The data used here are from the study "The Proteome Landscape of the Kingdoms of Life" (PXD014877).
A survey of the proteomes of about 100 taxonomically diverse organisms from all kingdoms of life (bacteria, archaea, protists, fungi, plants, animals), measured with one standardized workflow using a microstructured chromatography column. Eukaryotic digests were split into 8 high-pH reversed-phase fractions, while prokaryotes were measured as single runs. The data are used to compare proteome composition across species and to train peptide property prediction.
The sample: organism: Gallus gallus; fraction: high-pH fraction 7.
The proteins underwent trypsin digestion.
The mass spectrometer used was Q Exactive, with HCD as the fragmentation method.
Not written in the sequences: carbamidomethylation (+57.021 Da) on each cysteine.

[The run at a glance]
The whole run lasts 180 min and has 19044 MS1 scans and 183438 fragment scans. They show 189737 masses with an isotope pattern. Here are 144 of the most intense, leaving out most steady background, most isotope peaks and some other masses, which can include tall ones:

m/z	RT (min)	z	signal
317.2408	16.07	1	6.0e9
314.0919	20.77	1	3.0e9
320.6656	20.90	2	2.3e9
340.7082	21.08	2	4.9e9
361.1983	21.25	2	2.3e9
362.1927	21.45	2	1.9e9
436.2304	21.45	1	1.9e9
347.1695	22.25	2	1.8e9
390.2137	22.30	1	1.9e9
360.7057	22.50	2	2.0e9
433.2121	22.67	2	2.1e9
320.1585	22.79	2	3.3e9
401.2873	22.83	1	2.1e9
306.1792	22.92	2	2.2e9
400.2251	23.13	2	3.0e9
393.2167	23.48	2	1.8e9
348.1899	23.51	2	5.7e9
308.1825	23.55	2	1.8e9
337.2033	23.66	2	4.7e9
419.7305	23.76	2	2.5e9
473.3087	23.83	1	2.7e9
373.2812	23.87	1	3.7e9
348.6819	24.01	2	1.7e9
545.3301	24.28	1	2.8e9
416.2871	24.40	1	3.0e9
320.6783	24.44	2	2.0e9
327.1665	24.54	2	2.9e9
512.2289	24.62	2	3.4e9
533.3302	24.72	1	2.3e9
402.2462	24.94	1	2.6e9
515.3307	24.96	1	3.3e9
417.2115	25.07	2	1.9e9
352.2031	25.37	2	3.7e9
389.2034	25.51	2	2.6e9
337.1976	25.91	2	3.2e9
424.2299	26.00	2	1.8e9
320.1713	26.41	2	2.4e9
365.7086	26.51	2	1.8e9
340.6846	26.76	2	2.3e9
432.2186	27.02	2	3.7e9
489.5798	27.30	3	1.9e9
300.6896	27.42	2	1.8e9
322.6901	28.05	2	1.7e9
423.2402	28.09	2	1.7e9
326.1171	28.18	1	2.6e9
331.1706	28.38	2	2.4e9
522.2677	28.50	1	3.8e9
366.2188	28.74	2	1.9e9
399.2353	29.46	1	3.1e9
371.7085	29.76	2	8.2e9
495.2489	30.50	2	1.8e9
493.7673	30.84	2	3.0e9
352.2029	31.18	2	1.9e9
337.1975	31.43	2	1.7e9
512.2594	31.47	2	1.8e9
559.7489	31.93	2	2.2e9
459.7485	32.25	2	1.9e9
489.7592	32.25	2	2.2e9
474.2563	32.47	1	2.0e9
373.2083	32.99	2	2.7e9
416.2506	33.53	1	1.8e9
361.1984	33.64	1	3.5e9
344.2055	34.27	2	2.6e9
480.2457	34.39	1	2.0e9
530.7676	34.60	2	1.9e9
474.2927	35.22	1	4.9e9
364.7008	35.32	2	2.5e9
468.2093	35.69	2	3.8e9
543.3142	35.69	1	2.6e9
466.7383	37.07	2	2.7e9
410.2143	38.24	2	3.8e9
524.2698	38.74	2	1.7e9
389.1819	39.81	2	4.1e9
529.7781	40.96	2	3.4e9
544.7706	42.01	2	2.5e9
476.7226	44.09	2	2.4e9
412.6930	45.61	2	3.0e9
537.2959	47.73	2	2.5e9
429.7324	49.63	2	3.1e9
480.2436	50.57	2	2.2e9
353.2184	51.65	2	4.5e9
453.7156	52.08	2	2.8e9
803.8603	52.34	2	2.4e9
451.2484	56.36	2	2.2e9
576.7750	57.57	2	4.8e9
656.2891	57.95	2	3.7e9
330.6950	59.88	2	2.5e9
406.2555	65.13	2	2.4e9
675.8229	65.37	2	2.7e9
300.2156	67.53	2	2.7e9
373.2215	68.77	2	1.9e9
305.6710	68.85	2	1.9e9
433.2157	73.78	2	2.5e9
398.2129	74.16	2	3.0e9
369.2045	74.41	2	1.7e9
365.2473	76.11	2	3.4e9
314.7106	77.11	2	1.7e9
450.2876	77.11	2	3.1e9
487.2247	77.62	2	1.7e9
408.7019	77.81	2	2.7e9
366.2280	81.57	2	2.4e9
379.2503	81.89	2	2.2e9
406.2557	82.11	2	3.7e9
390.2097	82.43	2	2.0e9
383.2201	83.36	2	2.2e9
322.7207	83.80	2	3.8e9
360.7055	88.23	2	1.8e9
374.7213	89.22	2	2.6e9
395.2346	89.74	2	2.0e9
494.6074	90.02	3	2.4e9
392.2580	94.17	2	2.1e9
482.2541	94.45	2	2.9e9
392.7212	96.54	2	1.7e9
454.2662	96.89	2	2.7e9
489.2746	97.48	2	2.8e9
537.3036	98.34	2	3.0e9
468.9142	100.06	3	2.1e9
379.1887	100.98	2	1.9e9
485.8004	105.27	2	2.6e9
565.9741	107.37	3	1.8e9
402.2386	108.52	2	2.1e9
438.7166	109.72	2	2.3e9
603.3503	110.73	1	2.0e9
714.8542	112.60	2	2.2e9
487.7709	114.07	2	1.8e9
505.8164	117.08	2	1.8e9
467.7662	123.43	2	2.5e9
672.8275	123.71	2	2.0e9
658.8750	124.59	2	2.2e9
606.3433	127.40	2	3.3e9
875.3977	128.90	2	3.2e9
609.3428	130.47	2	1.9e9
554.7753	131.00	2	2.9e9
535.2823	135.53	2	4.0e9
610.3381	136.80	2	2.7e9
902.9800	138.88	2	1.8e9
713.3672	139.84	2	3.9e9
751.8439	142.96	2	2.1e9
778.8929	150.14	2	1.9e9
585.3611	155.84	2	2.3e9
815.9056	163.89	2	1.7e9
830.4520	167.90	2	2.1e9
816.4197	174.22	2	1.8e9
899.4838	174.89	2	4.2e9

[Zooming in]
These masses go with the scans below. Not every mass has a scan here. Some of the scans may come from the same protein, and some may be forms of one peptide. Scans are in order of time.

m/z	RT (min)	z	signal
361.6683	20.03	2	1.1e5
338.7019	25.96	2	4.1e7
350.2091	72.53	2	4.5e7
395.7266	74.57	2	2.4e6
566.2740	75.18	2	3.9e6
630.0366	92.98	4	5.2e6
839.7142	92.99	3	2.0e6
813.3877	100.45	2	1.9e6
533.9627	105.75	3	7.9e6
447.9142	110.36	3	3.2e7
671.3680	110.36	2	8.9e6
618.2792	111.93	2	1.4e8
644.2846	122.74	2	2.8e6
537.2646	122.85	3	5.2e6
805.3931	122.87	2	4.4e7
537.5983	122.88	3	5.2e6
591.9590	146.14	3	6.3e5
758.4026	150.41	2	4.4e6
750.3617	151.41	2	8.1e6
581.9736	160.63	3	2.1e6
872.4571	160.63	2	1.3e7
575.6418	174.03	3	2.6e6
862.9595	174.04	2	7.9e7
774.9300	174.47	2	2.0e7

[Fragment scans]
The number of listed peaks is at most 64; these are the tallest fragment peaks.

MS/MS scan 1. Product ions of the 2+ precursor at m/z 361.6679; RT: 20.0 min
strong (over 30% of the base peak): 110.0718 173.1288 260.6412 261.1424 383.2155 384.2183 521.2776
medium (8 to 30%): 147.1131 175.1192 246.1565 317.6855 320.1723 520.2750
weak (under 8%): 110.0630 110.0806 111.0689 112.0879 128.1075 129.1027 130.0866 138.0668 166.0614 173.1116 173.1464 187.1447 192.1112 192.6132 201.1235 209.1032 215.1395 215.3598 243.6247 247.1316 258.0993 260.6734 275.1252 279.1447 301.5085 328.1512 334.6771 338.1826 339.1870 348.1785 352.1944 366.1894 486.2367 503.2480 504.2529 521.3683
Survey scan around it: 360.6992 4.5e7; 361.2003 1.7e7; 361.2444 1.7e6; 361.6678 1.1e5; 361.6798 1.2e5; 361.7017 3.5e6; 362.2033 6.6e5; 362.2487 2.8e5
Annotation: none made
Candidate: no reliable match

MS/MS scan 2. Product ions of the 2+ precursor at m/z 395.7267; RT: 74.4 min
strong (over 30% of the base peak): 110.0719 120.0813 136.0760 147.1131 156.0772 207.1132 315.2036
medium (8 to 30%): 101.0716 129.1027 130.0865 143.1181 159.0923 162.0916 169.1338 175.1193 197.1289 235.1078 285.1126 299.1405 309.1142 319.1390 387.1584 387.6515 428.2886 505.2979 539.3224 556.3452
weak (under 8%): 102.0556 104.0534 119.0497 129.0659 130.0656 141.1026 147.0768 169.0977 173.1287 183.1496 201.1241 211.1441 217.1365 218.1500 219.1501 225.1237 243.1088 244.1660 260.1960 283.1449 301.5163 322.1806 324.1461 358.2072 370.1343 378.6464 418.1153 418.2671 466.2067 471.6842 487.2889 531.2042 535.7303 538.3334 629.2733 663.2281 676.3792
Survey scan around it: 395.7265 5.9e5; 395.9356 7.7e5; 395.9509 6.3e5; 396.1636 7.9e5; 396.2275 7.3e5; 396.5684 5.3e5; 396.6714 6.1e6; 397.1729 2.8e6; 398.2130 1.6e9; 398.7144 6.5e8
Annotation: 207.11 -> a(2) | 120.08 -> immonium F | 315.20 -> y(3) | 147.11 -> y(1) | 129.10 -> y(1)-H2O | 539.32 -> y(5)-NH3 | 130.09 -> y(1)-NH3 | 556.35 -> y(5) | 428.29 -> y(4) | 101.07 -> immonium Q | 235.11 -> b(2) | 218.15 -> y(2) | 201.12 -> y(2)-NH3
Candidate: SFQLPAK - 0.99

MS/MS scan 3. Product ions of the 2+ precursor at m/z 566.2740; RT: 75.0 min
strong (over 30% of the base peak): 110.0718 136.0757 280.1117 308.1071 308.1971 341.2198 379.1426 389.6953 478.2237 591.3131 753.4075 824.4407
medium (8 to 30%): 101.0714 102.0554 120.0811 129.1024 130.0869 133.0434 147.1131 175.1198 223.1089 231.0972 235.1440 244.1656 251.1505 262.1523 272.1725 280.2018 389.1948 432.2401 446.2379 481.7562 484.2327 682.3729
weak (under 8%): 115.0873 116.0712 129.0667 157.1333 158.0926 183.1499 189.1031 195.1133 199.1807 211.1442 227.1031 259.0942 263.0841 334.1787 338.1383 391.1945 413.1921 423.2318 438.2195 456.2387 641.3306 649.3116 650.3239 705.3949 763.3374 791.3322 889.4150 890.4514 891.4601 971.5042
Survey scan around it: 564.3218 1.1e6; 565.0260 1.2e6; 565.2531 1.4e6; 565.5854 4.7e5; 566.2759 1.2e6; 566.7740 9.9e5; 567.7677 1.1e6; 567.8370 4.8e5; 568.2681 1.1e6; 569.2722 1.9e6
Annotation: none made
Candidate: not identified

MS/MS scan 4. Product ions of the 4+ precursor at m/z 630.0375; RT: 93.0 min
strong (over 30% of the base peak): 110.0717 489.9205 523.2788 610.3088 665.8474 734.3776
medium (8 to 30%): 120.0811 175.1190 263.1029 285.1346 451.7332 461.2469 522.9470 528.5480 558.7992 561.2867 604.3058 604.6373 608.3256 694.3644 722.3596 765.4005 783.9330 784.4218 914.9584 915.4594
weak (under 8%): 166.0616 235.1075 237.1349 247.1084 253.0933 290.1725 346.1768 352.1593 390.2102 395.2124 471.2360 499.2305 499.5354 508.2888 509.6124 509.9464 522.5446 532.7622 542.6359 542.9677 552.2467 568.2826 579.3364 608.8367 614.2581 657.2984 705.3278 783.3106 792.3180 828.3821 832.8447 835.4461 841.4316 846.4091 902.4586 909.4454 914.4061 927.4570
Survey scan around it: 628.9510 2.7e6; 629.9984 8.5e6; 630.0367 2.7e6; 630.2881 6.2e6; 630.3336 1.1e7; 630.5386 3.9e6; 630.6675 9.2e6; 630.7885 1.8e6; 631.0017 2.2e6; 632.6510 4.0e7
Annotation: 110.07 -> immonium H | 120.08 -> immonium F | 722.36 -> y(6) | 461.25 -> y(4) | 285.13 -> b(2) | 175.12 -> y(1) | 528.55 -> b(14)+++ | 390.21 -> y(3) | 835.45 -> y(7) | 792.32 -> b(14)++ | 499.54 -> b(13)+++ | 783.31 -> b(14)-H2O++ | 832.84 -> b(15)-H2O++ | 705.33 -> y(6)-NH3
Candidate: FHDNSGDTFHSHNSVLNFATNR - 0.90

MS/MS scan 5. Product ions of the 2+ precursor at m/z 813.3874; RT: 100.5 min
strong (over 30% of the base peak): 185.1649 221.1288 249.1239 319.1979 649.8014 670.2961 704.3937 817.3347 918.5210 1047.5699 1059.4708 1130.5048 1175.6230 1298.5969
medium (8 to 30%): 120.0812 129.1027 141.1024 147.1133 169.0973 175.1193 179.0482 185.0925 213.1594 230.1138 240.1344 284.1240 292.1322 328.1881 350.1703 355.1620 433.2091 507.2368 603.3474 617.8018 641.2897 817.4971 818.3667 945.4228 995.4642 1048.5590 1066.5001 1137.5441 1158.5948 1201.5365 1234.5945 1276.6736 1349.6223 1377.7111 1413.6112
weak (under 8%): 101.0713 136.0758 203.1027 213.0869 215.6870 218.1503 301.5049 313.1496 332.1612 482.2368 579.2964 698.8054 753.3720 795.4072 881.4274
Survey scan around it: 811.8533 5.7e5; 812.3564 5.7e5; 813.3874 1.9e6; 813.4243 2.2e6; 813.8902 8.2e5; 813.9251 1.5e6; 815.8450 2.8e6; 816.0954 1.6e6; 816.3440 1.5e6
Annotation: 649.80 -> y(11)++ | 1059.47 -> y(8) | 185.16 -> a(2) | 1298.60 -> y(11) | 670.30 -> y(5) | 1130.50 -> y(9) | 617.80 -> y(11)-CH4SO++ | 213.16 -> b(2) | 1234.59 -> y(11)-CH4SO | 995.46 -> y(8)-CH4SO | 945.42 -> y(7) | 328.19 -> b(3) | 240.13 -> PAA internal | 641.29 -> y(11)-NH3++ | 284.12 -> DPA internal | 120.08 -> immonium F | 175.12 -> y(1) | 507.24 -> y(4) | 1201.54 -> y(10) | 1066.50 -> y(9)-CH4SO | 355.16 -> DPAA internal | 1413.61 -> y(12) | 1349.62 -> y(12)-CH4SO | 136.08 -> immonium Y | 101.07 -> immonium Q | 881.43 -> y(7)-CH4SO | 482.24 -> PAANQ internal | 698.81 -> y(12)-NH3++ | 753.37 -> y(6)-CH4SO
Candidate: VLDPAANQFYNM(+15.99)AR - 0.99
Further peaks fit a co-eluting peptide: TFTTQETITNAVTAK [z=2] - 147.11 -> y(1) | 218.15 -> y(2) | 249.12 -> b(2) | 319.20 -> y(3) | 350.17 -> b(3) | 603.35 -> y(6) | 704.39 -> y(7) | 918.52 -> y(9) | 1047.57 -> y(10) | 1137.54 -> b(10) | 1175.62 -> y(11) | 1276.67 -> y(12)

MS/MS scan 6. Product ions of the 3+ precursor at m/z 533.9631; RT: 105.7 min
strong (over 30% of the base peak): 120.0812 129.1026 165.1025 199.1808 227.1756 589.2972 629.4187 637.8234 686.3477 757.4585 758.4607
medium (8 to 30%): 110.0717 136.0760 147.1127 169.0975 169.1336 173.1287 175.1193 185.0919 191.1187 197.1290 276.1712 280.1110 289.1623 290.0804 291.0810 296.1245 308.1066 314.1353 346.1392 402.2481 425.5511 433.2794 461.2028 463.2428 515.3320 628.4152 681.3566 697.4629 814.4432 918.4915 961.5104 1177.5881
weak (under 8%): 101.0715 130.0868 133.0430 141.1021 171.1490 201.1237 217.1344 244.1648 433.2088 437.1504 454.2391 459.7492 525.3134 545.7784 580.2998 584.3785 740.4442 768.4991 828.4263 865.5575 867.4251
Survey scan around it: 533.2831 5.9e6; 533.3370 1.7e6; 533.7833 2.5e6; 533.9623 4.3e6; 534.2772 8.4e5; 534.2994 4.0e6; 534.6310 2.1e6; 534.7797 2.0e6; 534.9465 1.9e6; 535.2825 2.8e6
Annotation: 120.08 -> immonium F | 686.35 -> y(6) | 199.18 -> a(2) | 637.82 -> y(11)++ | 227.18 -> b(2) | 589.30 -> y(5) | 175.12 -> y(1) | 314.14 -> PSE internal | 814.44 -> y(7) | 425.55 -> y(11)+++ | 961.51 -> y(8) | 461.20 -> PSEF internal | 296.12 -> PSE-H2O internal | 1177.59 -> y(10) | 276.17 -> FK internal | 185.09 -> PS internal | 197.13 -> VP internal | 169.13 -> VP-CO internal | 545.78 -> y(9)++
Candidate: LIVPSEFKPTSPER - 0.99

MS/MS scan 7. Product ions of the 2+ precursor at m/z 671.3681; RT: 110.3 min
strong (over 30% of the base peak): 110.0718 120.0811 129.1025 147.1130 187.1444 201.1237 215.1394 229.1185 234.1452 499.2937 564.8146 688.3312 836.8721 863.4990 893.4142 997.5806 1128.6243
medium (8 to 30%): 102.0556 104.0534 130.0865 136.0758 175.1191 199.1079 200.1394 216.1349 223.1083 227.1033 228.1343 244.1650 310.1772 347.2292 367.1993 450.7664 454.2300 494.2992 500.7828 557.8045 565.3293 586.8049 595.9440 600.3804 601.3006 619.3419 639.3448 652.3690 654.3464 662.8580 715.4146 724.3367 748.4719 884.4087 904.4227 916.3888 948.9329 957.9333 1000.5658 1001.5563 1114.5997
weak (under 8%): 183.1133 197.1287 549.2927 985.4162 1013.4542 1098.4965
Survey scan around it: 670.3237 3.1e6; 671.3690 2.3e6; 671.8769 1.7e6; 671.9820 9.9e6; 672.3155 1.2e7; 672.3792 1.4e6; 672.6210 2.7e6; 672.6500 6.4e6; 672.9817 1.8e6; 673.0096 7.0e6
Annotation: 120.08 -> immonium F | 110.07 -> immonium H | 863.50 -> y(7) | 662.86 -> p-NH3++ | 175.12 -> y(1) | 200.14 -> a(2) | 1000.57 -> y(8) | 1114.60 -> y(9) | 748.47 -> y(6) | 557.80 -> y(9)++ | 228.13 -> b(2) | 500.78 -> y(8)++ | 549.29 -> y(9)-NH3++
Candidate: NLNHDTFLVIR - 0.99

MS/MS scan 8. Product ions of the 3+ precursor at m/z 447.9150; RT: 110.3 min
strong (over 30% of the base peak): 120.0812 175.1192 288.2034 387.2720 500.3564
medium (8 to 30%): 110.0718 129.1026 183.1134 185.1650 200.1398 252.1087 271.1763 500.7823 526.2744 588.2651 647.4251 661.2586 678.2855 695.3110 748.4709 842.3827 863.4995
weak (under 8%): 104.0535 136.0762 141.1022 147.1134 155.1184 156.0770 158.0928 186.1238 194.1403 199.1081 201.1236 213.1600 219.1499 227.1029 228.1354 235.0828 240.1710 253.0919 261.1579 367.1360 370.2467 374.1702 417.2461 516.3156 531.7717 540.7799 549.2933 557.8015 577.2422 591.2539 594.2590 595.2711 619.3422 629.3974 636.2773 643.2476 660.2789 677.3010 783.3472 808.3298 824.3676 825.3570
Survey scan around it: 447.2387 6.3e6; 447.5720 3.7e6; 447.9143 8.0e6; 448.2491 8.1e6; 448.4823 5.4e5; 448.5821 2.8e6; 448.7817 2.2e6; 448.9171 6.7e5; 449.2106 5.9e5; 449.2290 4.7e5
The same neutral mass as scan 7, at another charge and at about the same time. Recurring here: scan 7's b(2), y(1), y(6), y(7), y(8)++ and y(9)++.
Annotation: 120.08 -> immonium F | 387.27 -> y(3) | 500.36 -> y(4) | 288.20 -> y(2) | 175.12 -> y(1) | 200.14 -> a(2) | 110.07 -> immonium H | 863.50 -> y(7) | 695.31 -> b(6) | 647.43 -> y(5) | 185.17 -> LV-CO internal | 748.47 -> y(6) | 271.18 -> y(2)-NH3 | 842.38 -> b(7) | 678.29 -> b(6)-NH3 | 252.11 -> NH internal | 500.78 -> y(8)++ | 677.30 -> b(6)-H2O | 213.16 -> LV internal | 261.16 -> FL internal | 594.26 -> b(5) | 825.36 -> b(7)-NH3 | 253.09 -> HD internal | 824.37 -> b(7)-H2O | 557.80 -> y(9)++ | 228.14 -> b(2) | 367.14 -> NHD internal | 158.09 -> y(1)-NH3 | 549.29 -> y(9)-NH3++ | 577.24 -> b(5)-NH3 | 194.14 -> y(3)++ | 370.25 -> y(3)-NH3
Candidate: NLNHDTFLVIR - 0.99

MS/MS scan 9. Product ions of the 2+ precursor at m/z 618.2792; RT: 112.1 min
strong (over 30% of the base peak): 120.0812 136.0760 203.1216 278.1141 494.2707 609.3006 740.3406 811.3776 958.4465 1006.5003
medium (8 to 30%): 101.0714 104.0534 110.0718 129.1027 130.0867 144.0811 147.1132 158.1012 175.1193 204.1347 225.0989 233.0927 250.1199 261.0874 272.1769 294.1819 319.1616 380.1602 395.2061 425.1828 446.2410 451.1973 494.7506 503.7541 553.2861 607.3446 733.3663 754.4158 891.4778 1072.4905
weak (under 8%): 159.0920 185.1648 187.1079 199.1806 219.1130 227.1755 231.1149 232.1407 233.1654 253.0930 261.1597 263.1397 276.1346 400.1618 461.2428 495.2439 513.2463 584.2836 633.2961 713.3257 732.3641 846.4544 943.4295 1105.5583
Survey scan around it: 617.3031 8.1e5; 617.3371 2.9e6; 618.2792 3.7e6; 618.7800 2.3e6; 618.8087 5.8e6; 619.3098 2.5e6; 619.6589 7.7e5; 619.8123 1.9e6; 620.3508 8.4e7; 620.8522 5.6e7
Annotation: 136.08 -> immonium Y | 958.45 -> y(8) | 740.34 -> y(6) | 278.11 -> b(2) | 811.38 -> y(7) | 120.08 -> immonium F | 494.27 -> y(4) | 609.30 -> y(5) | 104.05 -> immonium M | 261.09 -> b(2)-NH3 | 1072.49 -> y(9) | 425.18 -> b(3) | 175.12 -> y(1) | 395.21 -> y(3) | 250.12 -> a(2) | 263.14 -> VY internal | 219.11 -> FA internal | 232.14 -> y(2)
Candidate: YNFAMDVYGR - 0.99

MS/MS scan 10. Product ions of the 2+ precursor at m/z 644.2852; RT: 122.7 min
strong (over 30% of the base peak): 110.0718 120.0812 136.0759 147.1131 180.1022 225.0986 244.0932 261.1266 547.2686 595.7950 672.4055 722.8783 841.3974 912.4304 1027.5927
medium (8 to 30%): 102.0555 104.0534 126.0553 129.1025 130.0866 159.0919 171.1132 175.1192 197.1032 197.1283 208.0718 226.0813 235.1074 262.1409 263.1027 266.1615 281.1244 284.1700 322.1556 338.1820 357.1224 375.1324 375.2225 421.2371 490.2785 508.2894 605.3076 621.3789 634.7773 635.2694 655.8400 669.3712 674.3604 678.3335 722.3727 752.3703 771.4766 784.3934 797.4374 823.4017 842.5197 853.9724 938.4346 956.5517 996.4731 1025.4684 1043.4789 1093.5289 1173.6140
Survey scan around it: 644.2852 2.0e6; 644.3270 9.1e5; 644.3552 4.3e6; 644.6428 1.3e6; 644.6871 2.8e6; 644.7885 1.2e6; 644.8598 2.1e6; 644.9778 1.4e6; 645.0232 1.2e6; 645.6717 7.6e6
Annotation: 120.08 -> immonium F | 175.12 -> y(1) | 938.43 -> y(8) | 490.28 -> y(4) | 1025.47 -> y(9) | 823.40 -> y(7) | 263.10 -> b(2) | 752.37 -> y(6) | 235.11 -> a(2) | 605.31 -> y(5)
Candidate: FDSDAFDFPAR - 0.99
Further peaks fit a co-eluting peptide: SHIGLLHSQQLNDILDK [z=3] - 147.11 -> y(1) | 225.10 -> b(2) | 262.14 -> y(2) | 338.18 -> b(3) | 375.22 -> y(3) | 508.29 -> b(5) | 1173.61 -> y(10)

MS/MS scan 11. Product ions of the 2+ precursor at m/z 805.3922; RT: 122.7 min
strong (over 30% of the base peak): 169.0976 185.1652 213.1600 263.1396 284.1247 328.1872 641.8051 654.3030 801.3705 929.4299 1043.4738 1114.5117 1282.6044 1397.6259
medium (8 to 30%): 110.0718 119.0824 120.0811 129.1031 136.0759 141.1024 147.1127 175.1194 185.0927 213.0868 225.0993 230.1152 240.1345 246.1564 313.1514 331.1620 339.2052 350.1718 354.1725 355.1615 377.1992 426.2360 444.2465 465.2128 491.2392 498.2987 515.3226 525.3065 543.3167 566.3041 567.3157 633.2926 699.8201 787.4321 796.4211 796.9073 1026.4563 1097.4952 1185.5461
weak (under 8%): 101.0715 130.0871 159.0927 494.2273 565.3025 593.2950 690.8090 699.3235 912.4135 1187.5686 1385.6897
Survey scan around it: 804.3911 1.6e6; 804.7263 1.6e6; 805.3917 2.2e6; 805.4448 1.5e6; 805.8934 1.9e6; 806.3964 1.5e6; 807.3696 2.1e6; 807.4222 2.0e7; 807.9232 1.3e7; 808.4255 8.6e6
Compared with scan 5, the neutral mass is about 15.99 Da lighter. The peaks in common include that scan's b(2), b(3) and y(1). Shifted by that mass: that scan's y(4) to 491.24, y(5) to 654.30, y(7) to 929.43, y(8) to 1043.47, y(9) to 1114.51.
Annotation: 641.81 -> y(11)++ | 1282.60 -> y(11) | 1043.47 -> y(8) | 1114.51 -> y(9) | 185.17 -> a(2) | 213.16 -> b(2) | 801.37 -> y(6) | 169.10 -> PA internal | 929.43 -> y(7) | 654.30 -> y(5) | 328.19 -> b(3) | 1397.63 -> y(12) | 284.12 -> DPA internal | 1185.55 -> y(10) | 175.12 -> y(1) | 240.13 -> PAA internal | 141.10 -> PA-CO internal | 491.24 -> y(4) | 136.08 -> immonium Y | 633.29 -> y(11)-NH3++ | 355.16 -> DPAA internal | 185.09 -> DP-CO internal | 120.08 -> immonium F | 213.09 -> DP internal | 246.16 -> y(2) | 567.32 -> b(6) | 1026.46 -> y(8)-NH3 | 377.20 -> y(3) | 699.82 -> y(12)++ iso1 | 1097.50 -> y(9)-NH3 | 101.07 -> immonium Q | 699.32 -> y(12)++ | 912.41 -> y(7)-NH3 | 690.81 -> y(12)-NH3++
Candidate: VLDPAANQFYNMAR - 0.99

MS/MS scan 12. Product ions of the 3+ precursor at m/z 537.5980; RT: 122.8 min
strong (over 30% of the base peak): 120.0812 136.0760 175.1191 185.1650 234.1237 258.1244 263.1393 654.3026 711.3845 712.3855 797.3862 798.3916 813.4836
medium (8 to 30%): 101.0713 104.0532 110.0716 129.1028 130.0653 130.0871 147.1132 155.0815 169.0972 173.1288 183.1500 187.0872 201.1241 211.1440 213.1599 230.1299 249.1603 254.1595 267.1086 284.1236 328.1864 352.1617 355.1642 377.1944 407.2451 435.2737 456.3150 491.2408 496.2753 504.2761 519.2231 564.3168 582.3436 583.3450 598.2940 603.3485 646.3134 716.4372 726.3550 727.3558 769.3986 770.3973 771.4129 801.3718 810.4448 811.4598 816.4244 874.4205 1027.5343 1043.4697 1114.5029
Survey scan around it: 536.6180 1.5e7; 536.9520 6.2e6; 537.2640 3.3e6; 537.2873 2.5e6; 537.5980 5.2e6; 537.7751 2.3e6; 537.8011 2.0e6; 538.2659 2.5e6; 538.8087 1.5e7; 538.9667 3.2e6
Annotation: 120.08 -> immonium F | 136.08 -> immonium Y | 654.30 -> y(5) | 175.12 -> y(1) | 185.17 -> a(2) | 801.37 -> y(6) | 491.24 -> y(4) | 213.16 -> b(2) | 284.12 -> DPA internal | 101.07 -> immonium Q | 496.28 -> b(5) | 328.19 -> b(3) | 104.05 -> immonium M | 377.19 -> y(3) | 1114.50 -> y(9) | 1043.47 -> y(8)
Candidate: VLDPAANQFYNMAR isolated at M+1 - 0.99

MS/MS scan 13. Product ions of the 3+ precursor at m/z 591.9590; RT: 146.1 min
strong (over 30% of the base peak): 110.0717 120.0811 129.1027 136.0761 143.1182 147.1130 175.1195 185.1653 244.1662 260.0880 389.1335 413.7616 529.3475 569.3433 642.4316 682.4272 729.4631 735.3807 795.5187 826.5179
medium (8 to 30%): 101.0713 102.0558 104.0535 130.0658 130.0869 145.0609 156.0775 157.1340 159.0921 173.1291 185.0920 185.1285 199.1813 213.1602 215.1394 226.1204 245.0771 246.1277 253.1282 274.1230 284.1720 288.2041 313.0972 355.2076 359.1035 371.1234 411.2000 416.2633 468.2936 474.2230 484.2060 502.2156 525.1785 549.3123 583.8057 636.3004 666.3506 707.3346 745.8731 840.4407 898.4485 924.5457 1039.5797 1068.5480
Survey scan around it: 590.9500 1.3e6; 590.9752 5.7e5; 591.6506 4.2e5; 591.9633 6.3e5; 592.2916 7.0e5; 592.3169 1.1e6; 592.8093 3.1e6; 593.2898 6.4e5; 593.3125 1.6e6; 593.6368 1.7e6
Annotation: none made
Candidate: no peptide assigned

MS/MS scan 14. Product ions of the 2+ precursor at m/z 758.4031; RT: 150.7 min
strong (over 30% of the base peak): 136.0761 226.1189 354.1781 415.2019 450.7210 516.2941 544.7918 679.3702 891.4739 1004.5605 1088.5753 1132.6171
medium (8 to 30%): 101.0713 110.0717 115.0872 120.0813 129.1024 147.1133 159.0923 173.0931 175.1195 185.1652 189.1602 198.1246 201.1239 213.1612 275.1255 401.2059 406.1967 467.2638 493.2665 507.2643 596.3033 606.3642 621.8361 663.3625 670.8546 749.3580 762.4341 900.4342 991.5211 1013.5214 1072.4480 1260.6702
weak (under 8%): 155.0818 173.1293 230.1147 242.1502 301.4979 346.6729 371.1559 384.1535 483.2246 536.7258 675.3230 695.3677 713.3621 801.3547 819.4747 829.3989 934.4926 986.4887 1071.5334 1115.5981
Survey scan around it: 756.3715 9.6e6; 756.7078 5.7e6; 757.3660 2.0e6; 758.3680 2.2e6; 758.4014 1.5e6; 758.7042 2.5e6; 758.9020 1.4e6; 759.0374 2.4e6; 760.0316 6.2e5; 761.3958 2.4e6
Annotation: 516.29 -> y(4) | 891.47 -> y(7) | 354.18 -> PQQ internal | 679.37 -> y(11)++ | 1132.62 -> y(9) | 1004.56 -> y(8) | 663.36 -> y(5) | 120.08 -> immonium F | 762.43 -> y(6) | 175.12 -> y(1) | 670.85 -> y(11)-NH3++ | 101.07 -> immonium Q | 467.26 -> PQQI internal | 596.30 -> PQQIE internal | 1260.67 -> y(10) | 621.84 -> y(10)-H2O++ | 1115.60 -> y(9)-NH3
Candidate: SAPQQIEVFPPFR - 0.99

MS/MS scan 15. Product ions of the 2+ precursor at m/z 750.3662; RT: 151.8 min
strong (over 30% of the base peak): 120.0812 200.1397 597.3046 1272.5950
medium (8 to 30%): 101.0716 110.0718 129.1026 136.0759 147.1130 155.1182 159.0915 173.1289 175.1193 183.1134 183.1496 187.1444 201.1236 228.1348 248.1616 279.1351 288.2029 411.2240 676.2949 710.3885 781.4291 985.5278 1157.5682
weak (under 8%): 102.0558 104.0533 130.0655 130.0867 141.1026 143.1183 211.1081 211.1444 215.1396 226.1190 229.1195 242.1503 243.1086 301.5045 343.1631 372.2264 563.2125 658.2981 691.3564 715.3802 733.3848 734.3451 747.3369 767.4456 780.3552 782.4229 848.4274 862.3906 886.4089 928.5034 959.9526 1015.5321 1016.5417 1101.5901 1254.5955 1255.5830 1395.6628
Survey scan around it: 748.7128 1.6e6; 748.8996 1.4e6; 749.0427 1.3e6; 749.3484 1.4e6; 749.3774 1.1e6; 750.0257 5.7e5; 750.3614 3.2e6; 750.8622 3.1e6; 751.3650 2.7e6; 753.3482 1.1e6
Annotation: 200.14 -> a(2) | 597.30 -> y(4) | 1272.60 -> y(11) | 120.08 -> immonium F | 228.13 -> b(2) | 136.08 -> immonium Y | 411.22 -> y(3) | 201.12 -> LN(+0.98)-CO internal | 147.11 -> y(1) | 1157.57 -> y(10) | 248.16 -> y(2) | 985.53 -> y(8) | 129.10 -> y(1)-H2O | 781.43 -> y(6) | 710.39 -> y(5) | 159.09 -> immonium W | 130.09 -> y(1)-NH3 | 211.11 -> b(2)-NH3 | 343.16 -> b(3) | 229.12 -> LN(+0.98) internal | 928.50 -> y(7) | 1254.60 -> y(11)-H2O | 1255.58 -> y(11)-NH3 | 886.41 -> b(9)-NH3
Candidate: NLN(+0.98)GDGFAIWYTK - 0.90

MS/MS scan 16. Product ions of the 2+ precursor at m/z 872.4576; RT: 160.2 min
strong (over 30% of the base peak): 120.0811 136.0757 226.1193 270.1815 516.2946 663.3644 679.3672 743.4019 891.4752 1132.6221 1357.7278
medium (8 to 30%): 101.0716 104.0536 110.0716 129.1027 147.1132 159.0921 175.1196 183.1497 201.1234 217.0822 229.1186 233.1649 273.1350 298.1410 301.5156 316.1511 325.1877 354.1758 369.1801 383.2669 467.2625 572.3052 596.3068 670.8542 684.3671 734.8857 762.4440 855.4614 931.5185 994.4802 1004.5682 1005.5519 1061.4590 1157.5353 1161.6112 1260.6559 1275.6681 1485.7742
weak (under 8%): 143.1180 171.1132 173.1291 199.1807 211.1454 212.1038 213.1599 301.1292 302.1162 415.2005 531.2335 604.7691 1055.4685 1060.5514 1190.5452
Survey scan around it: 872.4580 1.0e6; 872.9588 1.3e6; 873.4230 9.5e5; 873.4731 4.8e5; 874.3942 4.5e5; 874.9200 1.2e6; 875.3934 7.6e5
Compared with scan 14, this peptide measures about 228.11 Da heavier. The peaks in common include scan 14's y(1), y(4), y(5), y(7), y(8), y(9) and y(11)++.
Annotation: 516.29 -> y(4) | 1357.73 -> y(11) | 120.08 -> immonium F | 679.37 -> y(11)++ | 663.36 -> y(5) | 891.48 -> y(7) | 226.12 -> PQ internal | 1132.62 -> y(9) | 1004.57 -> y(8) | 175.12 -> y(1) | 229.12 -> b(2) | 354.18 -> PQQ internal | 316.15 -> b(3) | 298.14 -> b(3)-H2O | 467.26 -> PQQI internal | 670.85 -> y(11)-NH3++ | 101.07 -> immonium Q | 369.18 -> b(4)-H2O | 201.12 -> a(2) | 596.31 -> PQQIE internal
Candidate: IN(+0.98)SAPQQIEVFPPFR - 0.98

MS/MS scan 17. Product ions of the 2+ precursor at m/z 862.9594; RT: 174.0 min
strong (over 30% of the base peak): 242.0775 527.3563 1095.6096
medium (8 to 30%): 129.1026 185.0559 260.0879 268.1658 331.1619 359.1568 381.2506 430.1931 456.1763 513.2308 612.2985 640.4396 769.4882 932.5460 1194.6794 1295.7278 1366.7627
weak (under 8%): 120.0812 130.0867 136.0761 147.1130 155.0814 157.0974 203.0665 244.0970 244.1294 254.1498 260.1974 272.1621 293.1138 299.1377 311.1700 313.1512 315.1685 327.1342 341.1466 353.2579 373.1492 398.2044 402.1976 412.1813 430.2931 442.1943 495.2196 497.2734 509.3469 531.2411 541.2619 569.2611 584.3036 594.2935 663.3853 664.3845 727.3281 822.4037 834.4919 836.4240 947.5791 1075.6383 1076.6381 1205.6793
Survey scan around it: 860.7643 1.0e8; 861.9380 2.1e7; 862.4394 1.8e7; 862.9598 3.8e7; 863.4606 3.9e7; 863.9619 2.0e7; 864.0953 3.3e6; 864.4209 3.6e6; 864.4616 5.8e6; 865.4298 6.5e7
Annotation: 527.36 -> y(5) | 1095.61 -> y(9) | 242.08 -> b(3)-H2O | 260.09 -> b(3) | 331.16 -> a(4) | 359.16 -> b(4) | 932.55 -> y(8) | 513.23 -> b(6)-H2O | 1295.73 -> y(11) | 640.44 -> y(6) | 1366.76 -> y(12) | 612.30 -> b(7)-H2O | 1194.68 -> y(10) | 268.17 -> IPG internal | 129.10 -> y(1)-H2O | 381.25 -> IPGL internal | 769.49 -> y(7) | 430.19 -> b(5) | 185.06 -> b(2)-H2O | 456.18 -> YYE internal | 244.13 -> SGV internal | 531.24 -> b(6) | 260.20 -> y(2) | 254.15 -> VAT-H2O internal | 136.08 -> immonium Y | 147.11 -> y(1) | 315.17 -> SGVA internal | 155.08 -> PG internal | 341.15 -> b(4)-H2O | 203.07 -> b(2) | 402.20 -> a(5) | 327.13 -> YY internal | 299.14 -> YY-CO internal | 412.18 -> b(5)-H2O | 293.11 -> YE internal | 157.10 -> GV internal | 130.09 -> y(1)-NH3 | 272.16 -> VAT internal | 569.26 -> YYEI internal
Candidate: DSGVATVYYEIPGLLK - 0.99

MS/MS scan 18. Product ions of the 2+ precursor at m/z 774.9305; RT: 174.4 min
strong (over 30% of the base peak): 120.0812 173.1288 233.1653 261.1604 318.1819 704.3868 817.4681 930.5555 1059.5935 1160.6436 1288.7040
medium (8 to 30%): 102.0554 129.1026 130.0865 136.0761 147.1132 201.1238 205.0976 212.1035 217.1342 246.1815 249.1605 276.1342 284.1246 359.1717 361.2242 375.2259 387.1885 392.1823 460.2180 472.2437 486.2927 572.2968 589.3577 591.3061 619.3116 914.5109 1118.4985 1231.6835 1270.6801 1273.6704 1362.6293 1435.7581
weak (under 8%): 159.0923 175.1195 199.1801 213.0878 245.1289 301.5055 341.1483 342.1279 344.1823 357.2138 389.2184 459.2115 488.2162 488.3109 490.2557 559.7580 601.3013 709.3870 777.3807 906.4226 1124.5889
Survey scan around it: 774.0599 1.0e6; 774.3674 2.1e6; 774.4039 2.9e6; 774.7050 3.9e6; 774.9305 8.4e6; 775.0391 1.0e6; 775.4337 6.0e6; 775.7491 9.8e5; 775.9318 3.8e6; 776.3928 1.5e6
Annotation: 233.17 -> a(2) | 120.08 -> immonium F | 1288.70 -> y(12) | 318.18 -> b(3) | 1160.64 -> y(10) | 817.47 -> y(7) | 261.16 -> b(2) | 930.56 -> y(8) | 1059.59 -> y(9) | 704.39 -> y(6) | 589.36 -> y(5) | 147.11 -> y(1) | 205.10 -> FG internal | 246.18 -> y(2) | 276.13 -> FGA internal | 375.23 -> y(3) | 361.22 -> a(4) | 129.10 -> y(1)-H2O | 1435.76 -> y(13) | 619.31 -> b(6) | 1231.68 -> y(11) | 130.09 -> y(1)-NH3 | 1270.68 -> y(12)-H2O | 102.06 -> immonium E | 389.22 -> b(4) | 344.18 -> TEI internal | 601.30 -> b(6)-H2O | 709.39 -> y(13)-H2O++ | 357.21 -> y(3)-H2O | 488.31 -> y(4) | 459.21 -> DTLE internal
Candidate: IFGATEILDTLEVK - 0.99
Further peaks fit a co-eluting peptide: SLADLPNFTPFPDEWTVEDK [z=3] - 201.12 -> b(2) | 387.19 -> b(4) | 490.26 -> y(4) | 777.38 -> y(6) | 906.42 -> y(7) | 1118.50 -> y(9) | 1362.63 -> y(11)

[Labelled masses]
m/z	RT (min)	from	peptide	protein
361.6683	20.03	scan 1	unknown	-
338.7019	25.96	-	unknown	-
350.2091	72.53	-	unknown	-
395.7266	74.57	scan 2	SFQLPAK	NUP210
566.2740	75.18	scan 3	unknown	-
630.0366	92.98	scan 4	FHDNSGDTFHSHNSVLNFATNR	NUP210
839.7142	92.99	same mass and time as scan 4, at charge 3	FHDNSGDTFHSHNSVLNFATNR	NUP210
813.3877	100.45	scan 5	VLDPAANQFYNM(+15.99)AR	NUP210
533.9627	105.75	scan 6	LIVPSEFKPTSPER	SLC4A4
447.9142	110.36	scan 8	NLNHDTFLVIR	LMAN2L
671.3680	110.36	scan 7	NLNHDTFLVIR	LMAN2L
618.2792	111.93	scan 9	YNFAMDVYGR	NUP210
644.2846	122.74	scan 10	FDSDAFDFPAR	NUP210
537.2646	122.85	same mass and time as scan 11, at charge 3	VLDPAANQFYNMAR	NUP210
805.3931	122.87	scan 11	VLDPAANQFYNMAR	NUP210
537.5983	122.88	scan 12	VLDPAANQFYNMAR isolated at M+1	NUP210
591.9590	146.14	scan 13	unknown	-
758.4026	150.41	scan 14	SAPQQIEVFPPFR	NUP210
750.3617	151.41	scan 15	NLN(+0.98)GDGFAIWYTK	LMAN2L
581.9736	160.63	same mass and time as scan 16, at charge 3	IN(+0.98)SAPQQIEVFPPFR	NUP210
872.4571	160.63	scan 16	IN(+0.98)SAPQQIEVFPPFR	NUP210
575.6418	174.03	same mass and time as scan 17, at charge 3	DSGVATVYYEIPGLLK	NUP210
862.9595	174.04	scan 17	DSGVATVYYEIPGLLK	NUP210
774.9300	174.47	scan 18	IFGATEILDTLEVK	NUP210

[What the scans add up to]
- Scans 2, 4, 5, 9, 10, 11, 12, 14, 16, 17 and 18: 9 peptides of Nucleoporin 210 (NUP210, A0A8V1A6M1). These scans cover residues 1064-1078, 1226-1242, 1255-1268, 1404-1425, 1524-1539, 1610-1620 and 1706-1719 of its 1928 residues.
- Scans 7, 8 and 15: 2 peptides of Lectin, mannose binding 2 like (LMAN2L, A0A8V0ZKV8). These scans cover residues 104-116 and 197-207 of its 338 residues.